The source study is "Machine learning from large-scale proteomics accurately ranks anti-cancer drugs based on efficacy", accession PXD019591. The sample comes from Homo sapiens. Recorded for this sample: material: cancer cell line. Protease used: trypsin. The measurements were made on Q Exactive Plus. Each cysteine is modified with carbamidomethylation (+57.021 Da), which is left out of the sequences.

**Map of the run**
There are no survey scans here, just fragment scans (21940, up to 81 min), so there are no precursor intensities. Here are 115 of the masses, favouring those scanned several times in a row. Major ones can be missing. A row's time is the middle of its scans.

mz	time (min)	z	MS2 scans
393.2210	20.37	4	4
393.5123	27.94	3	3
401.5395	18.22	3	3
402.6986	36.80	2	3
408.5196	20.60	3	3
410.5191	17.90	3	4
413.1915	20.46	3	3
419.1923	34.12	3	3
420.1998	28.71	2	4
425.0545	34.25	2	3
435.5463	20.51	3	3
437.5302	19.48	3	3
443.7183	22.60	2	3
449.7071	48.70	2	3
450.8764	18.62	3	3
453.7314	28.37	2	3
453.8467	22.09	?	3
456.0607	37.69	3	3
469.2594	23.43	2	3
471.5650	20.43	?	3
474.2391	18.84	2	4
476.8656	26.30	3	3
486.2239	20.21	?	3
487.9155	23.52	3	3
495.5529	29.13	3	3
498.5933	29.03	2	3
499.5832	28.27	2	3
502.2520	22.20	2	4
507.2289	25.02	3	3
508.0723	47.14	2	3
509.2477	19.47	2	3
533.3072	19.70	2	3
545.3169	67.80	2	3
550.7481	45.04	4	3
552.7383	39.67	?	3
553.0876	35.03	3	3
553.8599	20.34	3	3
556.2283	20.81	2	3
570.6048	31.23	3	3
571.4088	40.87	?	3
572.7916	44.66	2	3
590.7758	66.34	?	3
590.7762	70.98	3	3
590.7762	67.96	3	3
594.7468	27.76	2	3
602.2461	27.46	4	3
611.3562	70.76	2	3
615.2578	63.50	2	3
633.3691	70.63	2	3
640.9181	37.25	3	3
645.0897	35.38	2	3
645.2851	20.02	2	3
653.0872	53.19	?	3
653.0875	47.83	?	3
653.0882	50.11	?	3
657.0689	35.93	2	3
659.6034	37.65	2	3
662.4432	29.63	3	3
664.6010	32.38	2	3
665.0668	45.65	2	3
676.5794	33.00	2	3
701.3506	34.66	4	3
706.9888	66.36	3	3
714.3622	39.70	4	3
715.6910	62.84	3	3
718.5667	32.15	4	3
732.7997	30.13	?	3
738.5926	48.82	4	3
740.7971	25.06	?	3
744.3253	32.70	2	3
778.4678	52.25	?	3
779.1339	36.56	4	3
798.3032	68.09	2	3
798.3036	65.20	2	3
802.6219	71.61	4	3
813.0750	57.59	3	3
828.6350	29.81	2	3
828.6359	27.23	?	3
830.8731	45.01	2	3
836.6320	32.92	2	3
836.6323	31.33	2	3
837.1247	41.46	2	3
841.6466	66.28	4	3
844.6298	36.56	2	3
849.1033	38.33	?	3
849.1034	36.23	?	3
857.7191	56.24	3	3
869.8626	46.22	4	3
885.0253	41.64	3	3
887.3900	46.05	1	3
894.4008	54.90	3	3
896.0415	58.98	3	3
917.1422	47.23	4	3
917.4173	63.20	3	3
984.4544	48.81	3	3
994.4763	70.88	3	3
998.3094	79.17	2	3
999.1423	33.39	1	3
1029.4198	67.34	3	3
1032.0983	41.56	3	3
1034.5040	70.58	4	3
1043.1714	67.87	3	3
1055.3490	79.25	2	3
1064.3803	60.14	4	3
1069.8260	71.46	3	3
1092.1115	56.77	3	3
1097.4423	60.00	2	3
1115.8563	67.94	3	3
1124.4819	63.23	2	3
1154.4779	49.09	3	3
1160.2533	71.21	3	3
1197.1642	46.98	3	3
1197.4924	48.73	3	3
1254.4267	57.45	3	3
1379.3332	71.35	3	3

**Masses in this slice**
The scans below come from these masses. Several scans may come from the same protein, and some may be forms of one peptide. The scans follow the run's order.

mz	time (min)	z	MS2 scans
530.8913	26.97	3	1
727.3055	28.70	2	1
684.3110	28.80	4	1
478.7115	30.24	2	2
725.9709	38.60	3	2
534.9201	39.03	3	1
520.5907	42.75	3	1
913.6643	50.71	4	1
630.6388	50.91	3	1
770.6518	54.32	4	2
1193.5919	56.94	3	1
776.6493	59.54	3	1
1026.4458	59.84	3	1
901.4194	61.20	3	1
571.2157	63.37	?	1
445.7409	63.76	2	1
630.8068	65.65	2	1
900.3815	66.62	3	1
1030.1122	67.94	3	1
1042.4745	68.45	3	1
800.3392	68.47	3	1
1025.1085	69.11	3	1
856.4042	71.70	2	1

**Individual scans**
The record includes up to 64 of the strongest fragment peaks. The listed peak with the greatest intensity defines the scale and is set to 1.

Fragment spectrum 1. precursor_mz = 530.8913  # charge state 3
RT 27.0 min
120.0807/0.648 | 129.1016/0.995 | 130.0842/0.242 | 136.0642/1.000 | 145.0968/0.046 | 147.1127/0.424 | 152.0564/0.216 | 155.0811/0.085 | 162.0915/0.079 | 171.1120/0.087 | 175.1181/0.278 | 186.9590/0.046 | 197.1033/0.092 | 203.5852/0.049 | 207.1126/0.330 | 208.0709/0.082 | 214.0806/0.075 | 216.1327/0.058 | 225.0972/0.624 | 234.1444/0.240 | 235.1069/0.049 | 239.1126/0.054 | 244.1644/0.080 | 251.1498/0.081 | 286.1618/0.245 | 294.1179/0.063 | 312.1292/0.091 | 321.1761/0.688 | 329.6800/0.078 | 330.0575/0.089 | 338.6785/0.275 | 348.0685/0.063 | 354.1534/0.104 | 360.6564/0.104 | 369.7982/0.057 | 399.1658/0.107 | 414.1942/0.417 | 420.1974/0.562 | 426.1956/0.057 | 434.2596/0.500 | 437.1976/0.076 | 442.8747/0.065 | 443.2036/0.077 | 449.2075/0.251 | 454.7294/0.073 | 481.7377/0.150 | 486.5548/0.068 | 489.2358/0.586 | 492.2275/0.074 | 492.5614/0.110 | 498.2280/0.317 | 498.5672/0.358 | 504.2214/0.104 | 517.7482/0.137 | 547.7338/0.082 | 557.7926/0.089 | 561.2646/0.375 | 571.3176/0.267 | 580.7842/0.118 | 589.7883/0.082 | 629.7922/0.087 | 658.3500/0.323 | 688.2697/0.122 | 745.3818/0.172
Assignments: 147.1127: y1 | 234.1444: y2 | 321.1761: y3 | 434.2596: y4 | 571.3176: y5 | 286.1618: y5++ | 658.3500: y6 | 329.6800: y6++ | 745.3818: y7 | 454.7294: y8++ | 235.1069: b2 | 129.1016: y1-H2O | 130.0842: y1-NH3 | 216.1327: y2-H2O | 489.2358: y9-H3PO4++ | 517.7482: y10-H3PO4++ | 561.2646: y11-H3PO4++ | 629.7922: y12-H3PO4++ | 354.1534: b3-H2O | 207.1126: a2 | 498.2280: precursor-H3PO4+++ | 197.1033: int. SH-CO | 225.0972: int. SH | 251.1498: int. HI | 294.1179: int. SHS-H2O | 312.1292: int. SHS | 120.0807: imm(F) | 498.5672: precursor-H3PO4+++ iso1
Proposed sequence: FSHSGS[Phospho]YSSHISSK
Confidence in the match: high
From: Zinc finger E-box-binding homeobox 2 (ZEB2, O60315) (or a close relative)

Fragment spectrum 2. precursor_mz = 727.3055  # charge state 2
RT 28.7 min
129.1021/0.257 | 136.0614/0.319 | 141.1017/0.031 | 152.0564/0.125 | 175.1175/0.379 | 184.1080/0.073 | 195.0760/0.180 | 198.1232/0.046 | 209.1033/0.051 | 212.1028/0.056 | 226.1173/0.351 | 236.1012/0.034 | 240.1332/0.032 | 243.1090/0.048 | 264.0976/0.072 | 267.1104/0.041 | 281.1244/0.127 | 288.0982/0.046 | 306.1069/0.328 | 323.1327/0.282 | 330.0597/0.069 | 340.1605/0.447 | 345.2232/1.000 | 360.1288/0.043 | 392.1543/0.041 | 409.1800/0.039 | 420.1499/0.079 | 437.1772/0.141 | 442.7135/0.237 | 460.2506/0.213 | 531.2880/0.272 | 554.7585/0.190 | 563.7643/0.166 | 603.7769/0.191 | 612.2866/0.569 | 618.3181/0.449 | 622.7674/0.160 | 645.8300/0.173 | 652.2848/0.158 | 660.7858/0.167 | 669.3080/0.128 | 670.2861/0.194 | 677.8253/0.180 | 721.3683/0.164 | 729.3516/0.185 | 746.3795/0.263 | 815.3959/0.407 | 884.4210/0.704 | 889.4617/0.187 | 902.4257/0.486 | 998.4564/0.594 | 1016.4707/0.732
Assignments: 175.1175: y1 | 345.2232: y3 | 460.2506: y4 | 531.2880: y5 | 618.3181: y6 | 746.3795: y7 | 670.2861: y12++ | 212.1028: b2 | 340.1605: b3 | 729.3516: y7-NH3 | 815.3959: y8-H3PO4 | 902.4257: y9-H3PO4 | 1016.4707: y10-H3PO4 | 195.0760: b2-NH3 | 323.1327: b3-NH3 | 437.1772: b4-NH3 | 184.1080: a2 | 198.1232: int. PQ-CO | 226.1173: int. PQ | 243.1090: int. QN
Proposed sequence: NPQNSS[Phospho]QSADGLR
Confidence in the match: high
From: Splicing factor U2AF 35 kDa subunit (U2AF1, Q01081)

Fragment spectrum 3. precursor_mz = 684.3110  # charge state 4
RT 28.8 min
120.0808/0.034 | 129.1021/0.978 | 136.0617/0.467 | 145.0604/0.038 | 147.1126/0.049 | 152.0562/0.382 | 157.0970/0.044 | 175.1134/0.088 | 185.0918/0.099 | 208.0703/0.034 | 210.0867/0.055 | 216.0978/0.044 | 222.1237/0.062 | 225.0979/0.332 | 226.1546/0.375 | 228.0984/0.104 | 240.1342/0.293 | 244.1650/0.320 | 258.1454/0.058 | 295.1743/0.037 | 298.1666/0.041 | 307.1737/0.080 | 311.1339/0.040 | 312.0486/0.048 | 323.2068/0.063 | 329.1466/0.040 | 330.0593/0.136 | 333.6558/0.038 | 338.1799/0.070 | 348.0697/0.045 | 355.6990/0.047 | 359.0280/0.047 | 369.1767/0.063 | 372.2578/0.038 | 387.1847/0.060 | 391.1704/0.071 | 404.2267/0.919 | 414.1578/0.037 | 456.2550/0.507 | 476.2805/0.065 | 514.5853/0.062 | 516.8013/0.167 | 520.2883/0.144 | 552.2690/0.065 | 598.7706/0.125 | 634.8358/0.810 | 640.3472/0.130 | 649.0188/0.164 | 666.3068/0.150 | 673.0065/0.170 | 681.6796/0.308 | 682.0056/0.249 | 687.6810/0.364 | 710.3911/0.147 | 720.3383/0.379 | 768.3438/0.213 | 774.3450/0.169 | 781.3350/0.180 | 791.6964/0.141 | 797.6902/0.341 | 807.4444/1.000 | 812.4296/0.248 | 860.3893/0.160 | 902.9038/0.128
Assignments: 476.2805: y4 | 307.1737: y5++ | 710.3911: y6 | 355.6990: y6++ | 807.4444: y7 | 404.2267: y7++ | 516.8013: y9++ | 514.5853: y14+++ | 720.3383: y19+++ | 145.0604: b2 | 298.1666: y5-H2O++ | 228.0984: b3-H2O | 329.1466: b4-H2O | 323.2068: int. PPK
Proposed sequence: GSTTNDPPKQS[Phospho]PGSTS[Phospho]PKPPHTLSR
Confidence in the match: low
Other candidates: GSTTNDPPKQS[Phospho]PGS[Phospho]TSPKPPHTLSR, very low; GSTTNDPPKQS[Phospho]PGST[Phospho]SPKPPHTLSR, very low
Same sequence; the site is what is uncertain.
From: Ribosomal RNA-processing protein 8 (RRP8, O43159), if the peptide is right

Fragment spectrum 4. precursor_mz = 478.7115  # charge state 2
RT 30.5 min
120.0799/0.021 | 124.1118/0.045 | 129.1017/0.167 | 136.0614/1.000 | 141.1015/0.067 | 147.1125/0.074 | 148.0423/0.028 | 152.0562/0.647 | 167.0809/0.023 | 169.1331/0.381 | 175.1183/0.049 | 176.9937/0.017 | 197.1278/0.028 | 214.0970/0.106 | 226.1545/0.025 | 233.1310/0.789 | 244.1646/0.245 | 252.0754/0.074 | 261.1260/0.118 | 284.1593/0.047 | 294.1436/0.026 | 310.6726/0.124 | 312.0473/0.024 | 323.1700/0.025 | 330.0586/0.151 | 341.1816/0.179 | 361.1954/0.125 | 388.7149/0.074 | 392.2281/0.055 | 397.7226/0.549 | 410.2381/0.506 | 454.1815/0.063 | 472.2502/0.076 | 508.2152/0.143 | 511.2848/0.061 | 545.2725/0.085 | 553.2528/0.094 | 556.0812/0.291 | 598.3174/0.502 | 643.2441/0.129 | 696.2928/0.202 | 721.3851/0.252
Assignments: 147.1125: y1 | 244.1646: y2 | 508.2152: y4 | 696.2928: y6 | 261.1260: b2 | 129.1017: y1-H2O | 226.1545: y2-H2O | 410.2381: y4-H3PO4 | 511.2848: y5-H3PO4 | 598.3174: y6-H3PO4 | 197.1278: b2-CH4SO | 284.1593: b3-CH4SO | 233.1310: a2
Proposed sequence: M[Oxidation]ISTPS[Phospho]PK
Confidence in the match: very high
From: Nuclear cap-binding protein subunit 3 (NCBP3, Q53F19)

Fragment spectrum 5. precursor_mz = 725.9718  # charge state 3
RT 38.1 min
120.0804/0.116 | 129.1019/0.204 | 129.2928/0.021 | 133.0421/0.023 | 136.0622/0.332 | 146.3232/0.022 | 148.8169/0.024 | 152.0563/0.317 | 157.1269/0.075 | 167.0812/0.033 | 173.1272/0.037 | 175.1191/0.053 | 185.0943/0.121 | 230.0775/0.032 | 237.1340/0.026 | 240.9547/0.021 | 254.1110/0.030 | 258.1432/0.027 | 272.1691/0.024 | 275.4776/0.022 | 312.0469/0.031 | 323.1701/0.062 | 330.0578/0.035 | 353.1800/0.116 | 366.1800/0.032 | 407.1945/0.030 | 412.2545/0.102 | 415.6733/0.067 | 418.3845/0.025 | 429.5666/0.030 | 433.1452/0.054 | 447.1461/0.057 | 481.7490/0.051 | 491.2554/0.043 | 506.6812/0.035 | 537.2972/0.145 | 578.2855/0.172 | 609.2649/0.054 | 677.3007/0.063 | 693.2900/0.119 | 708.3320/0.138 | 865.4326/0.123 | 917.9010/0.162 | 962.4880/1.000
Assignments: 175.1191: y1 | 491.2554: y4 | 578.2855: y5 | 865.4326: y8 | 962.4880: y9 | 481.7490: y9++ | 254.1110: b3-H3PO4 | 120.0804: imm(F)
Proposed sequence: SS[Phospho]PSTENM[Oxidation]HFPSSISSQTR
Confidence in the match: low
Other candidates: S[Phospho]SPSTENM[Oxidation]HFPSSISSQTR, very low; SSPS[Phospho]TENM[Oxidation]HFPSSISSQTR, very low; SSPST[Phospho]ENM[Oxidation]HFPSSISSQTR, very low
Same sequence; the site is what is uncertain.
From: C-myc promoter-binding protein (DENND4A, Q7Z401)

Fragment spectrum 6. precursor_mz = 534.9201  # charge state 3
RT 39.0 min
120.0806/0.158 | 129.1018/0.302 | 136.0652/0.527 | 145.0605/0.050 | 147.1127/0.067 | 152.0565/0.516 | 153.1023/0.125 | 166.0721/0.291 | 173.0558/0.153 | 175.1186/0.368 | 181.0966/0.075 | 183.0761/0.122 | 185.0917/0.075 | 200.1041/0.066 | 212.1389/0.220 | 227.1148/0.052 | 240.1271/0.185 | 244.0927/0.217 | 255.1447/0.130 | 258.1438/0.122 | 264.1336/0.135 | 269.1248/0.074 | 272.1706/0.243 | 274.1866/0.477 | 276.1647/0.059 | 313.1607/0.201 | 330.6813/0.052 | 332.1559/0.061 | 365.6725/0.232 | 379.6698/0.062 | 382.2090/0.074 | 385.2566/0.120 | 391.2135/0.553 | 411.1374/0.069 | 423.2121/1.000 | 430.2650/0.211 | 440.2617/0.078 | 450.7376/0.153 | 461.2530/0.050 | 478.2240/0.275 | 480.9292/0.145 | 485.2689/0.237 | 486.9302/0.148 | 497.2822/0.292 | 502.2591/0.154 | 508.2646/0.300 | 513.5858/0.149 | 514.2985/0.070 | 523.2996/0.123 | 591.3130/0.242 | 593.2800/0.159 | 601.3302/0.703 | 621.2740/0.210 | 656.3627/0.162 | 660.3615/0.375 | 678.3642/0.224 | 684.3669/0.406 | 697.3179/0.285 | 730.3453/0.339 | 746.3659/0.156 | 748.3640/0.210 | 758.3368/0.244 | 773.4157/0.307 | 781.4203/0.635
Assignments: 175.1186: y1 | 272.1706: y2 | 385.2566: y3 | 514.2985: y4 | 601.3302: y5 | 748.3640: y6 | 423.2121: y7++ | 411.1374: b3 | 621.2740: b5 | 758.3368: b6 | 379.6698: b6++ | 255.1447: y2-NH3 | 684.3669: y6-CH4SO | 781.4203: y7-CH4SO | 391.2135: y7-CH4SO++ | 227.1148: b2-NH3 | 313.1607: b3-H3PO4 | 523.2996: b5-H3PO4 | 660.3615: b6-H3PO4 | 330.6813: b6-H3PO4++ | 593.2800: a5 | 502.2591: precursor-H3PO4+++ | 513.5858: precursor-CH4SO+++
Proposed sequence: SRS[Phospho]PLHPM[Oxidation]SEIPR
Confidence in the match: high
Other candidates: S[Phospho]RSPLHPM[Oxidation]SEIPR, very low
Same sequence; the site is what is uncertain.
From: E3 ubiquitin-protein ligase RLIM (RLIM, Q9NVW2)

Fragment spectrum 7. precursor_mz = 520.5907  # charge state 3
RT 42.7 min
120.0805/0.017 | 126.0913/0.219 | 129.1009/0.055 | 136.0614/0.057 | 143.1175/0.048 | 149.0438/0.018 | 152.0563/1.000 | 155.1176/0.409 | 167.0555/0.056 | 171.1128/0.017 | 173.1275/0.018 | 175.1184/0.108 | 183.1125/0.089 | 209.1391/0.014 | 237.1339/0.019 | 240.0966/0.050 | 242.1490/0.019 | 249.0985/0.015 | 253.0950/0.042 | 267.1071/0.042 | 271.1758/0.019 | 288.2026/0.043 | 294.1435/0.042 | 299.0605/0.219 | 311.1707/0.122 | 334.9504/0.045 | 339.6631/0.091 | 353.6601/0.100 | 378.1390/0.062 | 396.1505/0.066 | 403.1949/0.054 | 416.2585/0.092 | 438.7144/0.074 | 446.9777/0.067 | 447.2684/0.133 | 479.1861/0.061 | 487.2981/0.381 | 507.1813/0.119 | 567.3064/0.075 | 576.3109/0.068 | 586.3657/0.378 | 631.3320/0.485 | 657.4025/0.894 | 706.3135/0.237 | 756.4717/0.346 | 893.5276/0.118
Assignments: 175.1184: y1 | 288.2026: y2 | 416.2585: y3 | 487.2981: y4 | 586.3657: y5 | 657.4025: y6 | 756.4717: y7 | 893.5276: y8 | 447.2684: y8++ | 576.3109: y10++ | 271.1758: y2-NH3 | 567.3064: y10-H2O++ | 631.3320: y11-H2O++ | 183.1125: b2-H3PO4 | 311.1707: b3-H3PO4 | 706.3135: b6-H3PO4 | 353.6601: b6-H3PO4++ | 403.1949: b7-H3PO4++ | 438.7144: b8-H3PO4++ | 479.1861: b8-NH3++ | 253.0950: a2 | 143.1175: int. VA-CO | 171.1128: int. VA | 209.1391: int. HV-CO | 237.1339: int. HV | 242.1490: int. LQ | 249.0985: int. EH-H2O | 267.1071: int. EH | 378.1390: int. EEH-H2O | 396.1505: int. EEH
Proposed sequence: S[Phospho]LQEEHVAVAQLR
Confidence in the match: very high
From: Plectin (PLEC, Q15149)

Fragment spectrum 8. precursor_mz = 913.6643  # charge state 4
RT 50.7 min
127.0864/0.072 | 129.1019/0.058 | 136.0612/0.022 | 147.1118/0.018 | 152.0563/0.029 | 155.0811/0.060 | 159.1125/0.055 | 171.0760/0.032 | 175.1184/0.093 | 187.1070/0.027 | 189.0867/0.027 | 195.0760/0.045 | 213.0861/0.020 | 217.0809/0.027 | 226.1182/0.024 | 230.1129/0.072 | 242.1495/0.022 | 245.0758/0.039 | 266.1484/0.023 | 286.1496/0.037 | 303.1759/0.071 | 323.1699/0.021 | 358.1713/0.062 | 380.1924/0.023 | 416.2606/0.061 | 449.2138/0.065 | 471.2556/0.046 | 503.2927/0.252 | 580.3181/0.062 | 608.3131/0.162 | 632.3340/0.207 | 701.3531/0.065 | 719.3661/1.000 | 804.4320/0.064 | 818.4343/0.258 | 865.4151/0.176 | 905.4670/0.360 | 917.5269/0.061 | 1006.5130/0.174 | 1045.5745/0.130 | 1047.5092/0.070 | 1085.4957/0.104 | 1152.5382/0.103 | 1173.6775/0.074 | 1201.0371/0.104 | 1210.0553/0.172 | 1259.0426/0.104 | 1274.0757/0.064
Assignments: 175.1184: y1 | 303.1759: y2 | 416.2606: y3 | 503.2927: y4 | 632.3340: y5 | 719.3661: y6 | 818.4343: y7 | 905.4670: y8 | 1006.5130: y9 | 230.1129: b2 | 358.1713: b3 | 471.2556: b4 | 608.3131: b5 | 804.4320: b7 | 1045.5745: b9 | 1173.6775: b10 | 1259.0426: b22++ | 286.1496: y2-NH3 | 701.3531: y6-H2O | 213.0861: b2-NH3 | 1152.5382: b21-H3PO4++ | 1210.0553: b22-H3PO4++ | 580.3181: a5 | 159.1125: int. SV-CO | 171.0760: int. TS-H2O | 187.1070: int. SV | 189.0867: int. TS | 217.0809: int. SE | 242.1495: int. QL | 245.0758: int. DE
Proposed sequence: TQQLHPVLQKPS[Phospho]VFGNDSDDDDETSVSESLQR
Confidence in the match: low
Other candidates: TQQLHPVLQKPSVFGNDS[Phospho]DDDDETSVSESLQR, low
Same sequence; the site is what is uncertain.
From: Nuclear speckle splicing regulatory protein 1 (NSRP1, Q9H0G5)

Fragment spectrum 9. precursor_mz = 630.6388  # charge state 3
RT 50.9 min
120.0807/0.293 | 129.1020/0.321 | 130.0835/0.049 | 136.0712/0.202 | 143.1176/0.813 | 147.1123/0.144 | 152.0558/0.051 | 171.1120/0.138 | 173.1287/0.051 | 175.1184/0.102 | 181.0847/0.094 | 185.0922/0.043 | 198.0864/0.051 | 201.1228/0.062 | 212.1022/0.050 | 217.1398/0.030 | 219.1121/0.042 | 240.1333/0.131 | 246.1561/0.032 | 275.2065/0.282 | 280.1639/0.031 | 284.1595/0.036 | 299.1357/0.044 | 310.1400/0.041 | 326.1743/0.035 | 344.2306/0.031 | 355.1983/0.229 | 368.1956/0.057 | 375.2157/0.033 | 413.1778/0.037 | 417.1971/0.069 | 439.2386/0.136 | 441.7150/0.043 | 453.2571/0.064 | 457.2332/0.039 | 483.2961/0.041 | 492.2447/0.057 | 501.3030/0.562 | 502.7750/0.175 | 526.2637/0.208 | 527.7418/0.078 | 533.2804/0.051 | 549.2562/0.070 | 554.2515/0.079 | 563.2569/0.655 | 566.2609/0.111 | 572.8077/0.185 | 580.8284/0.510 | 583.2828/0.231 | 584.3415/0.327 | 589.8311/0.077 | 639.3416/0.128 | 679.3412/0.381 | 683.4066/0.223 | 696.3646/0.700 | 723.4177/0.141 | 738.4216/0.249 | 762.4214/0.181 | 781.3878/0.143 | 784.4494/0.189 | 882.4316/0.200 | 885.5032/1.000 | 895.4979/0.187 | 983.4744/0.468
Assignments: 147.1123: y1 | 275.2065: y2 | 501.3030: y4 | 781.3878: y6 | 882.4316: y7 | 441.7150: y7++ | 983.4744: y8 | 492.2447: y8++ | 171.1120: b2 | 129.1020: y1-H2O | 483.2961: y4-H2O | 584.3415: y5-H3PO4 | 683.4066: y6-H3PO4 | 784.4494: y7-H3PO4 | 885.5032: y8-H3PO4 | 240.1333: b3-H3PO4 | 368.1956: b4-H3PO4 | 583.2828: b6-H3PO4 | 696.3646: b7-H3PO4 | 143.1176: a2 | 173.1287: int. TV-CO | 201.1228: int. TV | 355.1983: int. PEK
Proposed sequence: GIS[Phospho]QTNLITTVT[Phospho]PEKK
Confidence in the match: moderate
Other candidates: GISQT[Phospho]NLITTVT[Phospho]PEKK, very low
Same sequence; the site is what is uncertain.
From: Band 4.1-like protein 3 (EPB41L3, Q9Y2J2)

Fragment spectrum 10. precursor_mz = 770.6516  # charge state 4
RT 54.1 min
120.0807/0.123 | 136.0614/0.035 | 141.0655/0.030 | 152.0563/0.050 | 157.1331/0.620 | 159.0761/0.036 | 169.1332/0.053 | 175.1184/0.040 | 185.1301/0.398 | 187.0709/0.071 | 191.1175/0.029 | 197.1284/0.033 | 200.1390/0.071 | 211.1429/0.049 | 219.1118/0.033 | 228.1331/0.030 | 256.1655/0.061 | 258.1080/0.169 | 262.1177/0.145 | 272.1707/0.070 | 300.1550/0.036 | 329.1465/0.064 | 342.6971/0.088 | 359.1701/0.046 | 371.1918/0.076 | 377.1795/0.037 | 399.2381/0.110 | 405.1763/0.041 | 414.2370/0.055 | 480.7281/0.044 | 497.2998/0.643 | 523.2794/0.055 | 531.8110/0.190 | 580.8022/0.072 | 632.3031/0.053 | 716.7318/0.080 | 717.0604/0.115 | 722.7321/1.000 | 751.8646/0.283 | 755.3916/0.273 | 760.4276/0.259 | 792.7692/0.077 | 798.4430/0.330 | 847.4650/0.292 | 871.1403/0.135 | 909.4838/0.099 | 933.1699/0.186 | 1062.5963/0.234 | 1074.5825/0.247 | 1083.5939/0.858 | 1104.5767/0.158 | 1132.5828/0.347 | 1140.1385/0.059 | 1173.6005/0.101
Assignments: 175.1184: y1 | 272.1707: y2 | 342.6971: y6++ | 399.2381: y7++ | 497.2998: y9++ | 580.8022: y10++ | 1132.5828: y20++ | 755.3916: y20+++ | 185.1301: b2 | 256.1655: b3 | 371.1918: b4 | 531.8110: y10-H3PO4++ | 1083.5939: y20-H3PO4++ | 1140.1385: y21-H3PO4++ | 157.1331: a2 | 159.0761: int. AD-CO | 169.1332: int. PV-CO | 187.0709: int. AD | 191.1175: int. AF-CO | 197.1284: int. PV | 200.1390: int. NL-CO | 211.1429: int. LP | 219.1118: int. AF | 228.1331: int. NL | 258.1080: int. ADA | 262.1177: int. FN | 300.1550: int. IAD | 405.1763: int. ADAF | 120.0807: imm(F)
Proposed sequence: AIADAFNLPSSHLRPITDS[Phospho]PVLGAQRPR
Confidence in the match: high
From: Methionine adenosyltransferase 2 subunit beta (MAT2B, Q9NZL9)

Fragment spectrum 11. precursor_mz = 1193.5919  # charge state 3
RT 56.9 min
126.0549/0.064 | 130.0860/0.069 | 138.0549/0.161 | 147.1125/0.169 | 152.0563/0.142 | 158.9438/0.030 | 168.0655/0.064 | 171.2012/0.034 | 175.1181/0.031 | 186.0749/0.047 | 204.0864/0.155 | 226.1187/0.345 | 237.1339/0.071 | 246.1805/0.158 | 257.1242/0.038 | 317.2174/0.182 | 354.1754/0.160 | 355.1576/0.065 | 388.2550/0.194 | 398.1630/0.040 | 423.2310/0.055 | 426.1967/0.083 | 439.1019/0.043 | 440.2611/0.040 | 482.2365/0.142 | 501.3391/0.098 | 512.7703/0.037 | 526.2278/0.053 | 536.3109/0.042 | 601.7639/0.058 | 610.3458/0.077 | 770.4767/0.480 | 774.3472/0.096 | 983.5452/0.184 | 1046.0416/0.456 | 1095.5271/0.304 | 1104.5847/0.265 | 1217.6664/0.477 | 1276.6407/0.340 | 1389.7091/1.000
Assignments: 147.1125: y1 | 246.1805: y2 | 317.2174: y3 | 388.2550: y4 | 501.3391: y5 | 770.4767: y8 | 1095.5271: y21++ | 398.1630: b4 | 526.2278: b5 | 1389.7091: b13 | 130.0860: y1-NH3 | 983.5452: y11-H3PO4 | 610.3458: y13-H3PO4++ | 226.1187: int. PQ | 237.1339: int. VH | 257.1242: int. QQ | 354.1754: int. PQQ | 355.1576: int. PQE | 423.2310: int. THIA | 426.1967: int. PQEA | 482.2365: int. PQQQ
Proposed sequence: GDPQQQSITHIAIPQEAYNAVHVSGS[Phospho]PTALAAVK
Confidence in the match: moderate
Other candidates: GDPQQQSITHIAIPQEAYNAVHVS[Phospho]GSPTALAAVK, very low
Same sequence; the site is what is uncertain.
From: Transcriptional regulator QRICH1 (QRICH1, Q2TAL8)

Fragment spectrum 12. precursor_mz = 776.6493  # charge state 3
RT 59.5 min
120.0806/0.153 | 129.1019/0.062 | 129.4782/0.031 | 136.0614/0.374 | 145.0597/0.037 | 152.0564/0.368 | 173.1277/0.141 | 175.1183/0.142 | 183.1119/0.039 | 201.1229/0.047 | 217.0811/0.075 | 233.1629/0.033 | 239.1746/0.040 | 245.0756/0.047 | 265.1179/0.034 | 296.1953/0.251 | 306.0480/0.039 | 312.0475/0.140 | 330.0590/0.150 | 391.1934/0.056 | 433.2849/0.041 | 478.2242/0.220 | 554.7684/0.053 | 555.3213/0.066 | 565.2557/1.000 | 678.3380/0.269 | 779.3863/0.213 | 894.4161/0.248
Assignments: 175.1183: y1 | 391.1934: y3 | 478.2242: y4 | 565.2557: y5 | 678.3380: y6 | 779.3863: y7 | 894.4161: y8 | 201.1229: b2 | 183.1119: b2-H2O | 296.1953: b3-H2O | 173.1277: a2 | 217.0811: int. SE | 245.0756: int. ED | 120.0806: imm(F)
Proposed sequence: LSLFSDGDSSES[Phospho]EDTLSSSER
Confidence in the match: very low
Other candidates: LSLFSDGDSS[Phospho]ESEDTLSSSER, very low; LSLFSDGDS[Phospho]SESEDTLSSSER, very low; LSLFS[Phospho]DGDSSESEDTLSSSER, very low
Same sequence; the site is what is uncertain.
From: Serine/threonine-protein kinase VRK3 (VRK3, Q8IV63)

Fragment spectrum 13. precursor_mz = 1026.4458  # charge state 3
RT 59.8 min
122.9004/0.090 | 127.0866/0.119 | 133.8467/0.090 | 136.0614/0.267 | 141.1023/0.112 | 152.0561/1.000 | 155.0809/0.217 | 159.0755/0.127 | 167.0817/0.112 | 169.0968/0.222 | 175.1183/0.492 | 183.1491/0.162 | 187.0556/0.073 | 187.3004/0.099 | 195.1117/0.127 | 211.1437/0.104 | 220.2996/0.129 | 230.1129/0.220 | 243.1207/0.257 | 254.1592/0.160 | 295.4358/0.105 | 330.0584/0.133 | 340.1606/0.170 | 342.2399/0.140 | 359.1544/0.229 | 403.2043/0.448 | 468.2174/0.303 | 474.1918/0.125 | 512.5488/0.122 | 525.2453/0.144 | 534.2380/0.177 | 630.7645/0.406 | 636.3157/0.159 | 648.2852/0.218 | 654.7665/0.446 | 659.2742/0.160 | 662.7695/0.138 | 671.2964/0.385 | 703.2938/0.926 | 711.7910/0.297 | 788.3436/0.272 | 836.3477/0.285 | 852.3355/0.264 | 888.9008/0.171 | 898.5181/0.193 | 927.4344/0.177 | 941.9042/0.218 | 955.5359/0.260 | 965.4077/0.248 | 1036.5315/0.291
Assignments: 175.1183: y1 | 403.2043: y3 | 534.2380: y4 | 648.2852: y5 | 836.3477: y7 | 654.7665: y11++ | 703.2938: y12++ | 965.4077: y18++ | 671.2964: y12-CH4SO++ | 340.1606: int. PAGN | 468.2174: int. PAGNQ
Proposed sequence: GAINM[Oxidation]GDAFSPAPAGNQGPPPMM[Oxidation]GMNMNNR
Confidence in the match: low
Other candidates: GAINM[Oxidation]GDAFSPAPAGNQGPPPM[Oxidation]MGMNMNNR, very low; GAINM[Oxidation]GDAFSPAPAGNQGPPPMMGM[Oxidation]NMNNR, very low
Same sequence; the site is what is uncertain.
From: Paraspeckle component 1 (PSPC1, Q8WXF1)

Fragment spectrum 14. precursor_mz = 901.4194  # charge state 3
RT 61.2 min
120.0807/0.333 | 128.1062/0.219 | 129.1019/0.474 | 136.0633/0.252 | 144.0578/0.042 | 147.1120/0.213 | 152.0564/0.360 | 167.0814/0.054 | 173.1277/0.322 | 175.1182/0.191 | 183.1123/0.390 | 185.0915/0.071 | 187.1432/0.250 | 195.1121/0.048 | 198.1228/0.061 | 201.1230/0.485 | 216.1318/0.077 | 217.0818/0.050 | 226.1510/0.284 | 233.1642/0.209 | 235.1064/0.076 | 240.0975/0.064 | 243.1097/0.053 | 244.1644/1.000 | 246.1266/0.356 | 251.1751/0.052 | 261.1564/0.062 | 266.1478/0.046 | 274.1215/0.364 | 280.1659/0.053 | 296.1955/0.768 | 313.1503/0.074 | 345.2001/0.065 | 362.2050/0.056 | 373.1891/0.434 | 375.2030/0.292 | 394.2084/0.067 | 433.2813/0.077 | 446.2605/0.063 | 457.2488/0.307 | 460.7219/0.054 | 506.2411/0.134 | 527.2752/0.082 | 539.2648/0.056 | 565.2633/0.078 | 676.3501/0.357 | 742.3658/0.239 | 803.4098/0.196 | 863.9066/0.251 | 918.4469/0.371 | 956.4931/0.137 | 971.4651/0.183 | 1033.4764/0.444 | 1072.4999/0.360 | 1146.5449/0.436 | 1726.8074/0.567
Assignments: 147.1120: y1 | 244.1644: y2 | 375.2030: y3 | 506.2411: y4 | 676.3501: y6 | 918.4469: y8 | 1033.4764: y9 | 1146.5449: y10 | 201.1230: b2 | 129.1019: y1-H2O | 565.2633: y10-NH3++ | 1726.8074: y16-H3PO4 | 863.9066: y16-H3PO4++ | 971.4651: y18-H3PO4++ | 1072.4999: y20-H3PO4++ | 183.1123: b2-H2O | 296.1955: b3-H2O | 173.1277: a2 | 198.1228: int. SK-H2O | 216.1318: int. SK | 233.1642: int. LF-CO | 235.1064: int. FS | 243.1097: int. NQ | 261.1564: int. LF | 362.2050: int. TLF | 120.0807: imm(F)
Proposed sequence: VTLFSDSKPLGS[Phospho]EDIDNQGLMMPK
Confidence in the match: high
From: Ribosome biogenesis protein BMS1 homolog (BMS1, Q14692)

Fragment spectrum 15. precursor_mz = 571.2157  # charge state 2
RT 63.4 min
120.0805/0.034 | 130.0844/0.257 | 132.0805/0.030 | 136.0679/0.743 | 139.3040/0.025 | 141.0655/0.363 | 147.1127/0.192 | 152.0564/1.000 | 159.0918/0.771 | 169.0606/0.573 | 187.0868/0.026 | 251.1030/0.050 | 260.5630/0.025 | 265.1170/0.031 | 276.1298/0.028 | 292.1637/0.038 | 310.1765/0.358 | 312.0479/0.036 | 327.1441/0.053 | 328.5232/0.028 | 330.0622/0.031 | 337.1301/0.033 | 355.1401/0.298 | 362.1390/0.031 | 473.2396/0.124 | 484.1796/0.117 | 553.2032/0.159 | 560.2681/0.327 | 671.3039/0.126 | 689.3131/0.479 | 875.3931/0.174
Assignments: 147.1127: y1 | 310.1765: y2 | 473.2396: y3 | 560.2681: y4 | 689.3131: y5 | 875.3931: y6 | 130.0844: y1-NH3 | 292.1637: y2-H2O | 671.3039: y5-H2O | 169.0606: b2-H3PO4 | 355.1401: b3-H3PO4 | 484.1796: b4-H3PO4 | 251.1030: int. SY | 159.0918: imm(W)
Proposed sequence: [Acetyl]-S[Phospho]GWESYYK
Confidence in the match: very high
From: X-ray repair cross-complementing protein 6 (XRCC6, P12956)

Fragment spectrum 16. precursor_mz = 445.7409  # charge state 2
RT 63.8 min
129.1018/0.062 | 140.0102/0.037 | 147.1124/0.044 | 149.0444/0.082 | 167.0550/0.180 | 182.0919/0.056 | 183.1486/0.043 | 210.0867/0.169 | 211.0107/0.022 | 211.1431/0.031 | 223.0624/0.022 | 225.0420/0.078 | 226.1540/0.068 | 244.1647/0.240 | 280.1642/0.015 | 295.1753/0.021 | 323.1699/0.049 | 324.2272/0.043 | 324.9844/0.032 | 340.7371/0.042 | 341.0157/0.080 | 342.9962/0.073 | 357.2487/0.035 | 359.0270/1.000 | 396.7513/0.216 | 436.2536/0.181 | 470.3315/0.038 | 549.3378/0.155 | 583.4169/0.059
Assignments: 147.1124: y1 | 244.1647: y2 | 357.2487: y3 | 470.3315: y4 | 129.1018: y1-H2O | 323.1699: b4-H3PO4 | 436.2536: b5-H3PO4 | 549.3378: b6-H3PO4 | 226.1540: a3 | 396.7513: precursor-H3PO4++ | 324.2272: int. LLP
Proposed sequence: GPVS[Phospho]LLPK
Confidence in the match: very high
From: Clavesin-1 (CLVS1, Q8IUQ0)

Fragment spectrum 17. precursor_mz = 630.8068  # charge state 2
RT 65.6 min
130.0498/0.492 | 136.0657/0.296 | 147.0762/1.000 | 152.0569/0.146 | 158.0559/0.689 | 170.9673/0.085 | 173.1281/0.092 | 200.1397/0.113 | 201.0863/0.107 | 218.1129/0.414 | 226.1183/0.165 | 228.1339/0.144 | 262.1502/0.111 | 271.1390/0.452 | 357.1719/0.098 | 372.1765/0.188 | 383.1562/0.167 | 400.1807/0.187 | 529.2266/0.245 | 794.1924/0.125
Assignments: 147.0762: y1 | 218.1129: y2 | 158.0559: b1 | 271.1390: b2 | 400.1807: b3 | 529.2266: b4 | 130.0498: y1-NH3 | 201.0863: y2-NH3 | 383.1562: b3-NH3 | 200.1397: int. LN-CO | 228.1339: int. LN | 372.1765: int. LEE
Proposed sequence: [Carbamyl]-NLEELNISSAQ
Confidence in the match: high
From: Small ribosomal subunit protein uS17m (MRPS17, Q9Y2R5)

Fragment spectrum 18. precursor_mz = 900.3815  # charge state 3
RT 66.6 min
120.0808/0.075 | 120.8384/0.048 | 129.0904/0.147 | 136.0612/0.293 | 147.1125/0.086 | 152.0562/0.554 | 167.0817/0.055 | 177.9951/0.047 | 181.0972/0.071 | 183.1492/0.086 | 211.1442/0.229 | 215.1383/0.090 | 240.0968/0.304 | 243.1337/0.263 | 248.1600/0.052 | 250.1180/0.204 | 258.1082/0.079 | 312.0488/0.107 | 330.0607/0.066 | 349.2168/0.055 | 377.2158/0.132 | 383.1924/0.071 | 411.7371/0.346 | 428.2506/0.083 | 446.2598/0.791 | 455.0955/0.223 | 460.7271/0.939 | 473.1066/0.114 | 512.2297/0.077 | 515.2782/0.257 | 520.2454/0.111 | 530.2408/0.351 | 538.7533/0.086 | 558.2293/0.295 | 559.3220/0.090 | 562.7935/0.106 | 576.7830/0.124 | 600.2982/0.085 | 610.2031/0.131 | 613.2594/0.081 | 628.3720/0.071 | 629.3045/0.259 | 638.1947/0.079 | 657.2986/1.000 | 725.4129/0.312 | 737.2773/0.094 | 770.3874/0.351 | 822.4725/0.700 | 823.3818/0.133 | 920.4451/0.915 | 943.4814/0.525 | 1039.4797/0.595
Assignments: 147.1125: y1 | 248.1600: y2 | 446.2598: y4 | 613.2594: y5 | 920.4451: y8 | 460.7271: y8++ | 428.2506: y4-H2O | 515.2782: y5-H3PO4 | 725.4129: y7-H3PO4 | 822.4725: y8-H3PO4 | 411.7371: y8-H3PO4++ | 538.7533: y10-H3PO4++ | 181.0972: b2-H3PO4 | 558.2293: b5-H3PO4 | 638.1947: b5-H2O | 657.2986: b6-H3PO4 | 770.3874: b7-H3PO4 | 183.1492: int. PL-CO | 211.1442: int. PL | 215.1383: int. TI | 240.0968: int. EQ-H2O | 243.1337: int. LE | 258.1082: int. EQ
Proposed sequence: T[Phospho]PS[Phospho]PLVLEGTIEQSS[Phospho]PPLS[Phospho]PTTK
Confidence in the match: moderate
Other candidates: T[Phospho]PS[Phospho]PLVLEGTIEQS[Phospho]SPPLS[Phospho]PTTK, very low; T[Phospho]PS[Phospho]PLVLEGT[Phospho]IEQSSPPLS[Phospho]PTTK, very low
Same sequence; the site is what is uncertain.
From: Lymphocyte-specific protein 1 (LSP1, P33241)

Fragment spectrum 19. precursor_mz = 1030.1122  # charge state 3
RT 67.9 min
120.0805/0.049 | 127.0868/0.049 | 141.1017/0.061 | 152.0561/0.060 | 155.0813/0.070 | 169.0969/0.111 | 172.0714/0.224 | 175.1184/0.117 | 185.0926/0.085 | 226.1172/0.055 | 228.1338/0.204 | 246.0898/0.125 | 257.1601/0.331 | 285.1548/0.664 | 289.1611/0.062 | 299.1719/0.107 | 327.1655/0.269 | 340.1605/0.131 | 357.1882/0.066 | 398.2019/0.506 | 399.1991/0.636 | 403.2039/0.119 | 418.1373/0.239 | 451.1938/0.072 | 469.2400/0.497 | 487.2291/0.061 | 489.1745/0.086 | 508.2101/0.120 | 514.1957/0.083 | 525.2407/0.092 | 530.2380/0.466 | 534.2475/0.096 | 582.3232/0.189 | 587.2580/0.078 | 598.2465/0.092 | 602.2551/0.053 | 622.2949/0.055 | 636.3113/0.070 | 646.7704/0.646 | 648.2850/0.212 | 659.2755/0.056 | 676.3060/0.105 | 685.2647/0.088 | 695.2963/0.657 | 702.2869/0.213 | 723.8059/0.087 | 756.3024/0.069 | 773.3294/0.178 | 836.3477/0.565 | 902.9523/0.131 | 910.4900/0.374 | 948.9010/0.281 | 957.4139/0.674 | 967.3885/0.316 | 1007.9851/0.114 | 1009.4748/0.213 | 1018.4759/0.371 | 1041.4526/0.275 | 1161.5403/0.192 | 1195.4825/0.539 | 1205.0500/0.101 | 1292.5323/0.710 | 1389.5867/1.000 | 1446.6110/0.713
Assignments: 175.1184: y1 | 289.1611: y2 | 403.2039: y3 | 534.2475: y4 | 648.2850: y5 | 836.3477: y7 | 967.3885: y8 | 1195.4825: y10 | 598.2465: y10++ | 1292.5323: y11 | 646.7704: y11++ | 1389.5867: y12 | 695.2963: y12++ | 1446.6110: y13 | 723.8059: y13++ | 957.4139: y18++ | 1041.4526: y20++ | 172.0714: b2 | 285.1548: b3 | 399.1991: b4 | 530.2380: b5 | 587.2580: b6 | 702.2869: b7 | 773.3294: b8 | 948.9010: y18-NH3++ | 685.2647: b7-NH3 | 756.3024: b8-NH3 | 257.1601: a3 | 127.0868: int. GP-CO | 141.1017: int. PA-CO | 155.0813: int. GP | 169.0969: int. PA | 185.0926: int. SP | 226.1172: int. PAG | 228.1338: int. IN | 246.0898: int. NM | 299.1719: int. AIN | 340.1605: int. PAGN | 418.1373: int. NMGD | 525.2407: int. PAGNQG | 120.0805: imm(F)
Proposed sequence: [Carbamyl]-GAINMGDAFSPAPAGNQGPPPMMGMNMNNR
Confidence in the match: high
From: Paraspeckle component 1 (PSPC1, Q8WXF1)

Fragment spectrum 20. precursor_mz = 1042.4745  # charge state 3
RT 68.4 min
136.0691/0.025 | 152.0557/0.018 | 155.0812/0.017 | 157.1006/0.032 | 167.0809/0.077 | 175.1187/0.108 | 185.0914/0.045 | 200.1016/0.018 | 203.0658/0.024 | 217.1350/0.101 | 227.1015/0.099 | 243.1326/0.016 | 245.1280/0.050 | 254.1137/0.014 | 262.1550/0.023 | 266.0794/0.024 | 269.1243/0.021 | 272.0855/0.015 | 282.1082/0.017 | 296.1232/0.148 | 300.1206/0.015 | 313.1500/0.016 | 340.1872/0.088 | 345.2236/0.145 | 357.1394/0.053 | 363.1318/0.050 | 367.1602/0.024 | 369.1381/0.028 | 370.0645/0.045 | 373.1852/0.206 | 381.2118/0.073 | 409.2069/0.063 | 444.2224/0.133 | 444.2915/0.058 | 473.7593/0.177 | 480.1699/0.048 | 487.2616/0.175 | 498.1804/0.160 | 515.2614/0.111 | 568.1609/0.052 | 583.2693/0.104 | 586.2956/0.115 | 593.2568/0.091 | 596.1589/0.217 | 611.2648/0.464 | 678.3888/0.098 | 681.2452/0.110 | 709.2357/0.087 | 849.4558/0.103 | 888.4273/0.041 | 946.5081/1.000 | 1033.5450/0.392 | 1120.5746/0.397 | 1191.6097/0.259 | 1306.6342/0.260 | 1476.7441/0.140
Assignments: nothing assigned
Proposed sequence: no reliable match

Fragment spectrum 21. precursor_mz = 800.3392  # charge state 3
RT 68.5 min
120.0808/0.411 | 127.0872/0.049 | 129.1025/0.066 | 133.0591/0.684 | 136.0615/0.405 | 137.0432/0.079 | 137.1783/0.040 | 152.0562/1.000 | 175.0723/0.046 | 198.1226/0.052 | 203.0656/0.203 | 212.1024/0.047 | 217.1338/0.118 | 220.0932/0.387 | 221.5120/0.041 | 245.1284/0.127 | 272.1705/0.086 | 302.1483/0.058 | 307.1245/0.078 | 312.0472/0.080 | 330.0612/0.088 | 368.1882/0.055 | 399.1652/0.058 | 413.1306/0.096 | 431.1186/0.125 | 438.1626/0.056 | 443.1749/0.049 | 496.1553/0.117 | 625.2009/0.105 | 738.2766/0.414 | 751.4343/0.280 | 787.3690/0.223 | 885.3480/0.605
Assignments: 133.0591: y1 | 220.0932: y2 | 307.1245: y3 | 438.1626: y4 | 496.1553: b4 | 625.2009: b5 | 738.2766: b6 | 885.3480: b7 | 443.1749: b7++ | 203.0656: y2-NH3 | 787.3690: b7-H3PO4 | 175.0723: int. SS | 217.1338: int. PF-CO | 245.1284: int. PF | 302.1483: int. GPF | 120.0808: imm(F)
Proposed sequence: RGS[Phospho]DELFSTCVTNGPFIMSSN
Confidence in the match: high
From: Polypyrimidine tract-binding protein 1 (PTBP1, P26599)

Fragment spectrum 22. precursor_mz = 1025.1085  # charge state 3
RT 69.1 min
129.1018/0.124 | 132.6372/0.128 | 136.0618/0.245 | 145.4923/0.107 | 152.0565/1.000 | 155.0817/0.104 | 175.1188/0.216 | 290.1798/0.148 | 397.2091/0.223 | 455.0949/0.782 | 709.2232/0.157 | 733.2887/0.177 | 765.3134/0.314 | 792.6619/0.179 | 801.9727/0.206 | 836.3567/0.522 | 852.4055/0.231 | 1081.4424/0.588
Assignments: 175.1188: y1 | 765.3134: y6 | 836.3567: y7 | 1081.4424: y9 | 852.4055: y15++ | 709.2232: b6 | 397.2091: int. PGLE
Proposed sequence: HTSS[Phospho]TDGTITSSDPGLEILNMASCDLDR
Confidence in the match: very low
Other candidates: HTS[Phospho]STDGTITSSDPGLEILNMASCDLDR, very low; HT[Phospho]SSTDGTITSSDPGLEILNMASCDLDR, very low; HTSST[Phospho]DGTITSSDPGLEILNMASCDLDR, very low
Same sequence; the site is what is uncertain.
From: Inositol 1,4,5-triphosphate receptor associated 2 (IRAG2, Q12912), if the peptide is right

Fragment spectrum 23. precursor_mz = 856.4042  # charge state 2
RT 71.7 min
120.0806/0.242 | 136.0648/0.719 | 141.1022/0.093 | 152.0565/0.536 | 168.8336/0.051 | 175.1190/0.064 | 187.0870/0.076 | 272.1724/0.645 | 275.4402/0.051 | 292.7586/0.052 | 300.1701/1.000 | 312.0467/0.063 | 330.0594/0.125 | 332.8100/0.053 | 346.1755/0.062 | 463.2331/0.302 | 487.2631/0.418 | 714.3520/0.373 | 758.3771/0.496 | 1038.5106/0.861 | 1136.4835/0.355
Assignments: 175.1190: y1 | 272.1724: y2 | 1136.4835: y9 | 300.1701: b2 | 463.2331: b3 | 1038.5106: y9-H3PO4 | 120.0806: imm(F)
Proposed sequence: LWYLPFQNPNS[Phospho]PR
Confidence in the match: high
From: Isoform 2 of Ataxin-7-like protein 3 (ATXN7L3, Q14CW9-2)

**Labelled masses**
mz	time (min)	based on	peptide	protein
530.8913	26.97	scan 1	FSHSGS[Phospho]YSSHISSK	ZEB2 (or a close relative)
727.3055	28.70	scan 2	NPQNSS[Phospho]QSADGLR	U2AF1
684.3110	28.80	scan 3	GSTTNDPPKQS[Phospho]PGSTS[Phospho]PKPPHTLSR (only a guess)	RRP8, if the peptide is right
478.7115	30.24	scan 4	M[Oxidation]ISTPS[Phospho]PK	NCBP3
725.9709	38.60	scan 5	SS[Phospho]PSTENM[Oxidation]HFPSSISSQTR (site uncertain)	DENND4A
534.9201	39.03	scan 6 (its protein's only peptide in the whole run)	SRS[Phospho]PLHPM[Oxidation]SEIPR (site uncertain)	RLIM (rests on one peptide)
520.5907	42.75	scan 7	S[Phospho]LQEEHVAVAQLR	PLEC
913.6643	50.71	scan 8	TQQLHPVLQKPS[Phospho]VFGNDSDDDDETSVSESLQR (site uncertain)	NSRP1
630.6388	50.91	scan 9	GIS[Phospho]QTNLITTVT[Phospho]PEKK (site uncertain)	EPB41L3
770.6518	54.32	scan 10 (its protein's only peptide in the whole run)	AIADAFNLPSSHLRPITDS[Phospho]PVLGAQRPR	MAT2B (rests on one peptide)
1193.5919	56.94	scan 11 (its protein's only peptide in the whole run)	GDPQQQSITHIAIPQEAYNAVHVSGS[Phospho]PTALAAVK (site uncertain)	QRICH1 (rests on one peptide)
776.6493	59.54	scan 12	LSLFSDGDSSES[Phospho]EDTLSSSER (site uncertain)	VRK3
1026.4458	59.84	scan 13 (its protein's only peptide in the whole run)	GAINM[Oxidation]GDAFSPAPAGNQGPPPMM[Oxidation]GMNMNNR (site uncertain)	PSPC1 (rests on one peptide)
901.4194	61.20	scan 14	VTLFSDSKPLGS[Phospho]EDIDNQGLMMPK	BMS1
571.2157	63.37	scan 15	[Acetyl]-S[Phospho]GWESYYK	XRCC6
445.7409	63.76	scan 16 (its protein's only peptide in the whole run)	GPVS[Phospho]LLPK	CLVS1 (rests on one peptide)
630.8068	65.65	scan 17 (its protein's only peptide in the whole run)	[Carbamyl]-NLEELNISSAQ	MRPS17 (rests on one peptide)
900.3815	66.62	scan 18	T[Phospho]PS[Phospho]PLVLEGTIEQSS[Phospho]PPLS[Phospho]PTTK (site uncertain)	LSP1
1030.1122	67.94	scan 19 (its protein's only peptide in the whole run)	[Carbamyl]-GAINMGDAFSPAPAGNQGPPPMMGMNMNNR	PSPC1 (rests on one peptide)
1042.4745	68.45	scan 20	unknown	-
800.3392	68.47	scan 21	RGS[Phospho]DELFSTCVTNGPFIMSSN	PTBP1
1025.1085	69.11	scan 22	HTSS[Phospho]TDGTITSSDPGLEILNMASCDLDR (only a guess)	IRAG2, if the peptide is right
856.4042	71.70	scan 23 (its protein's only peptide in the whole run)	LWYLPFQNPNS[Phospho]PR	ATXN7L3 (rests on one peptide)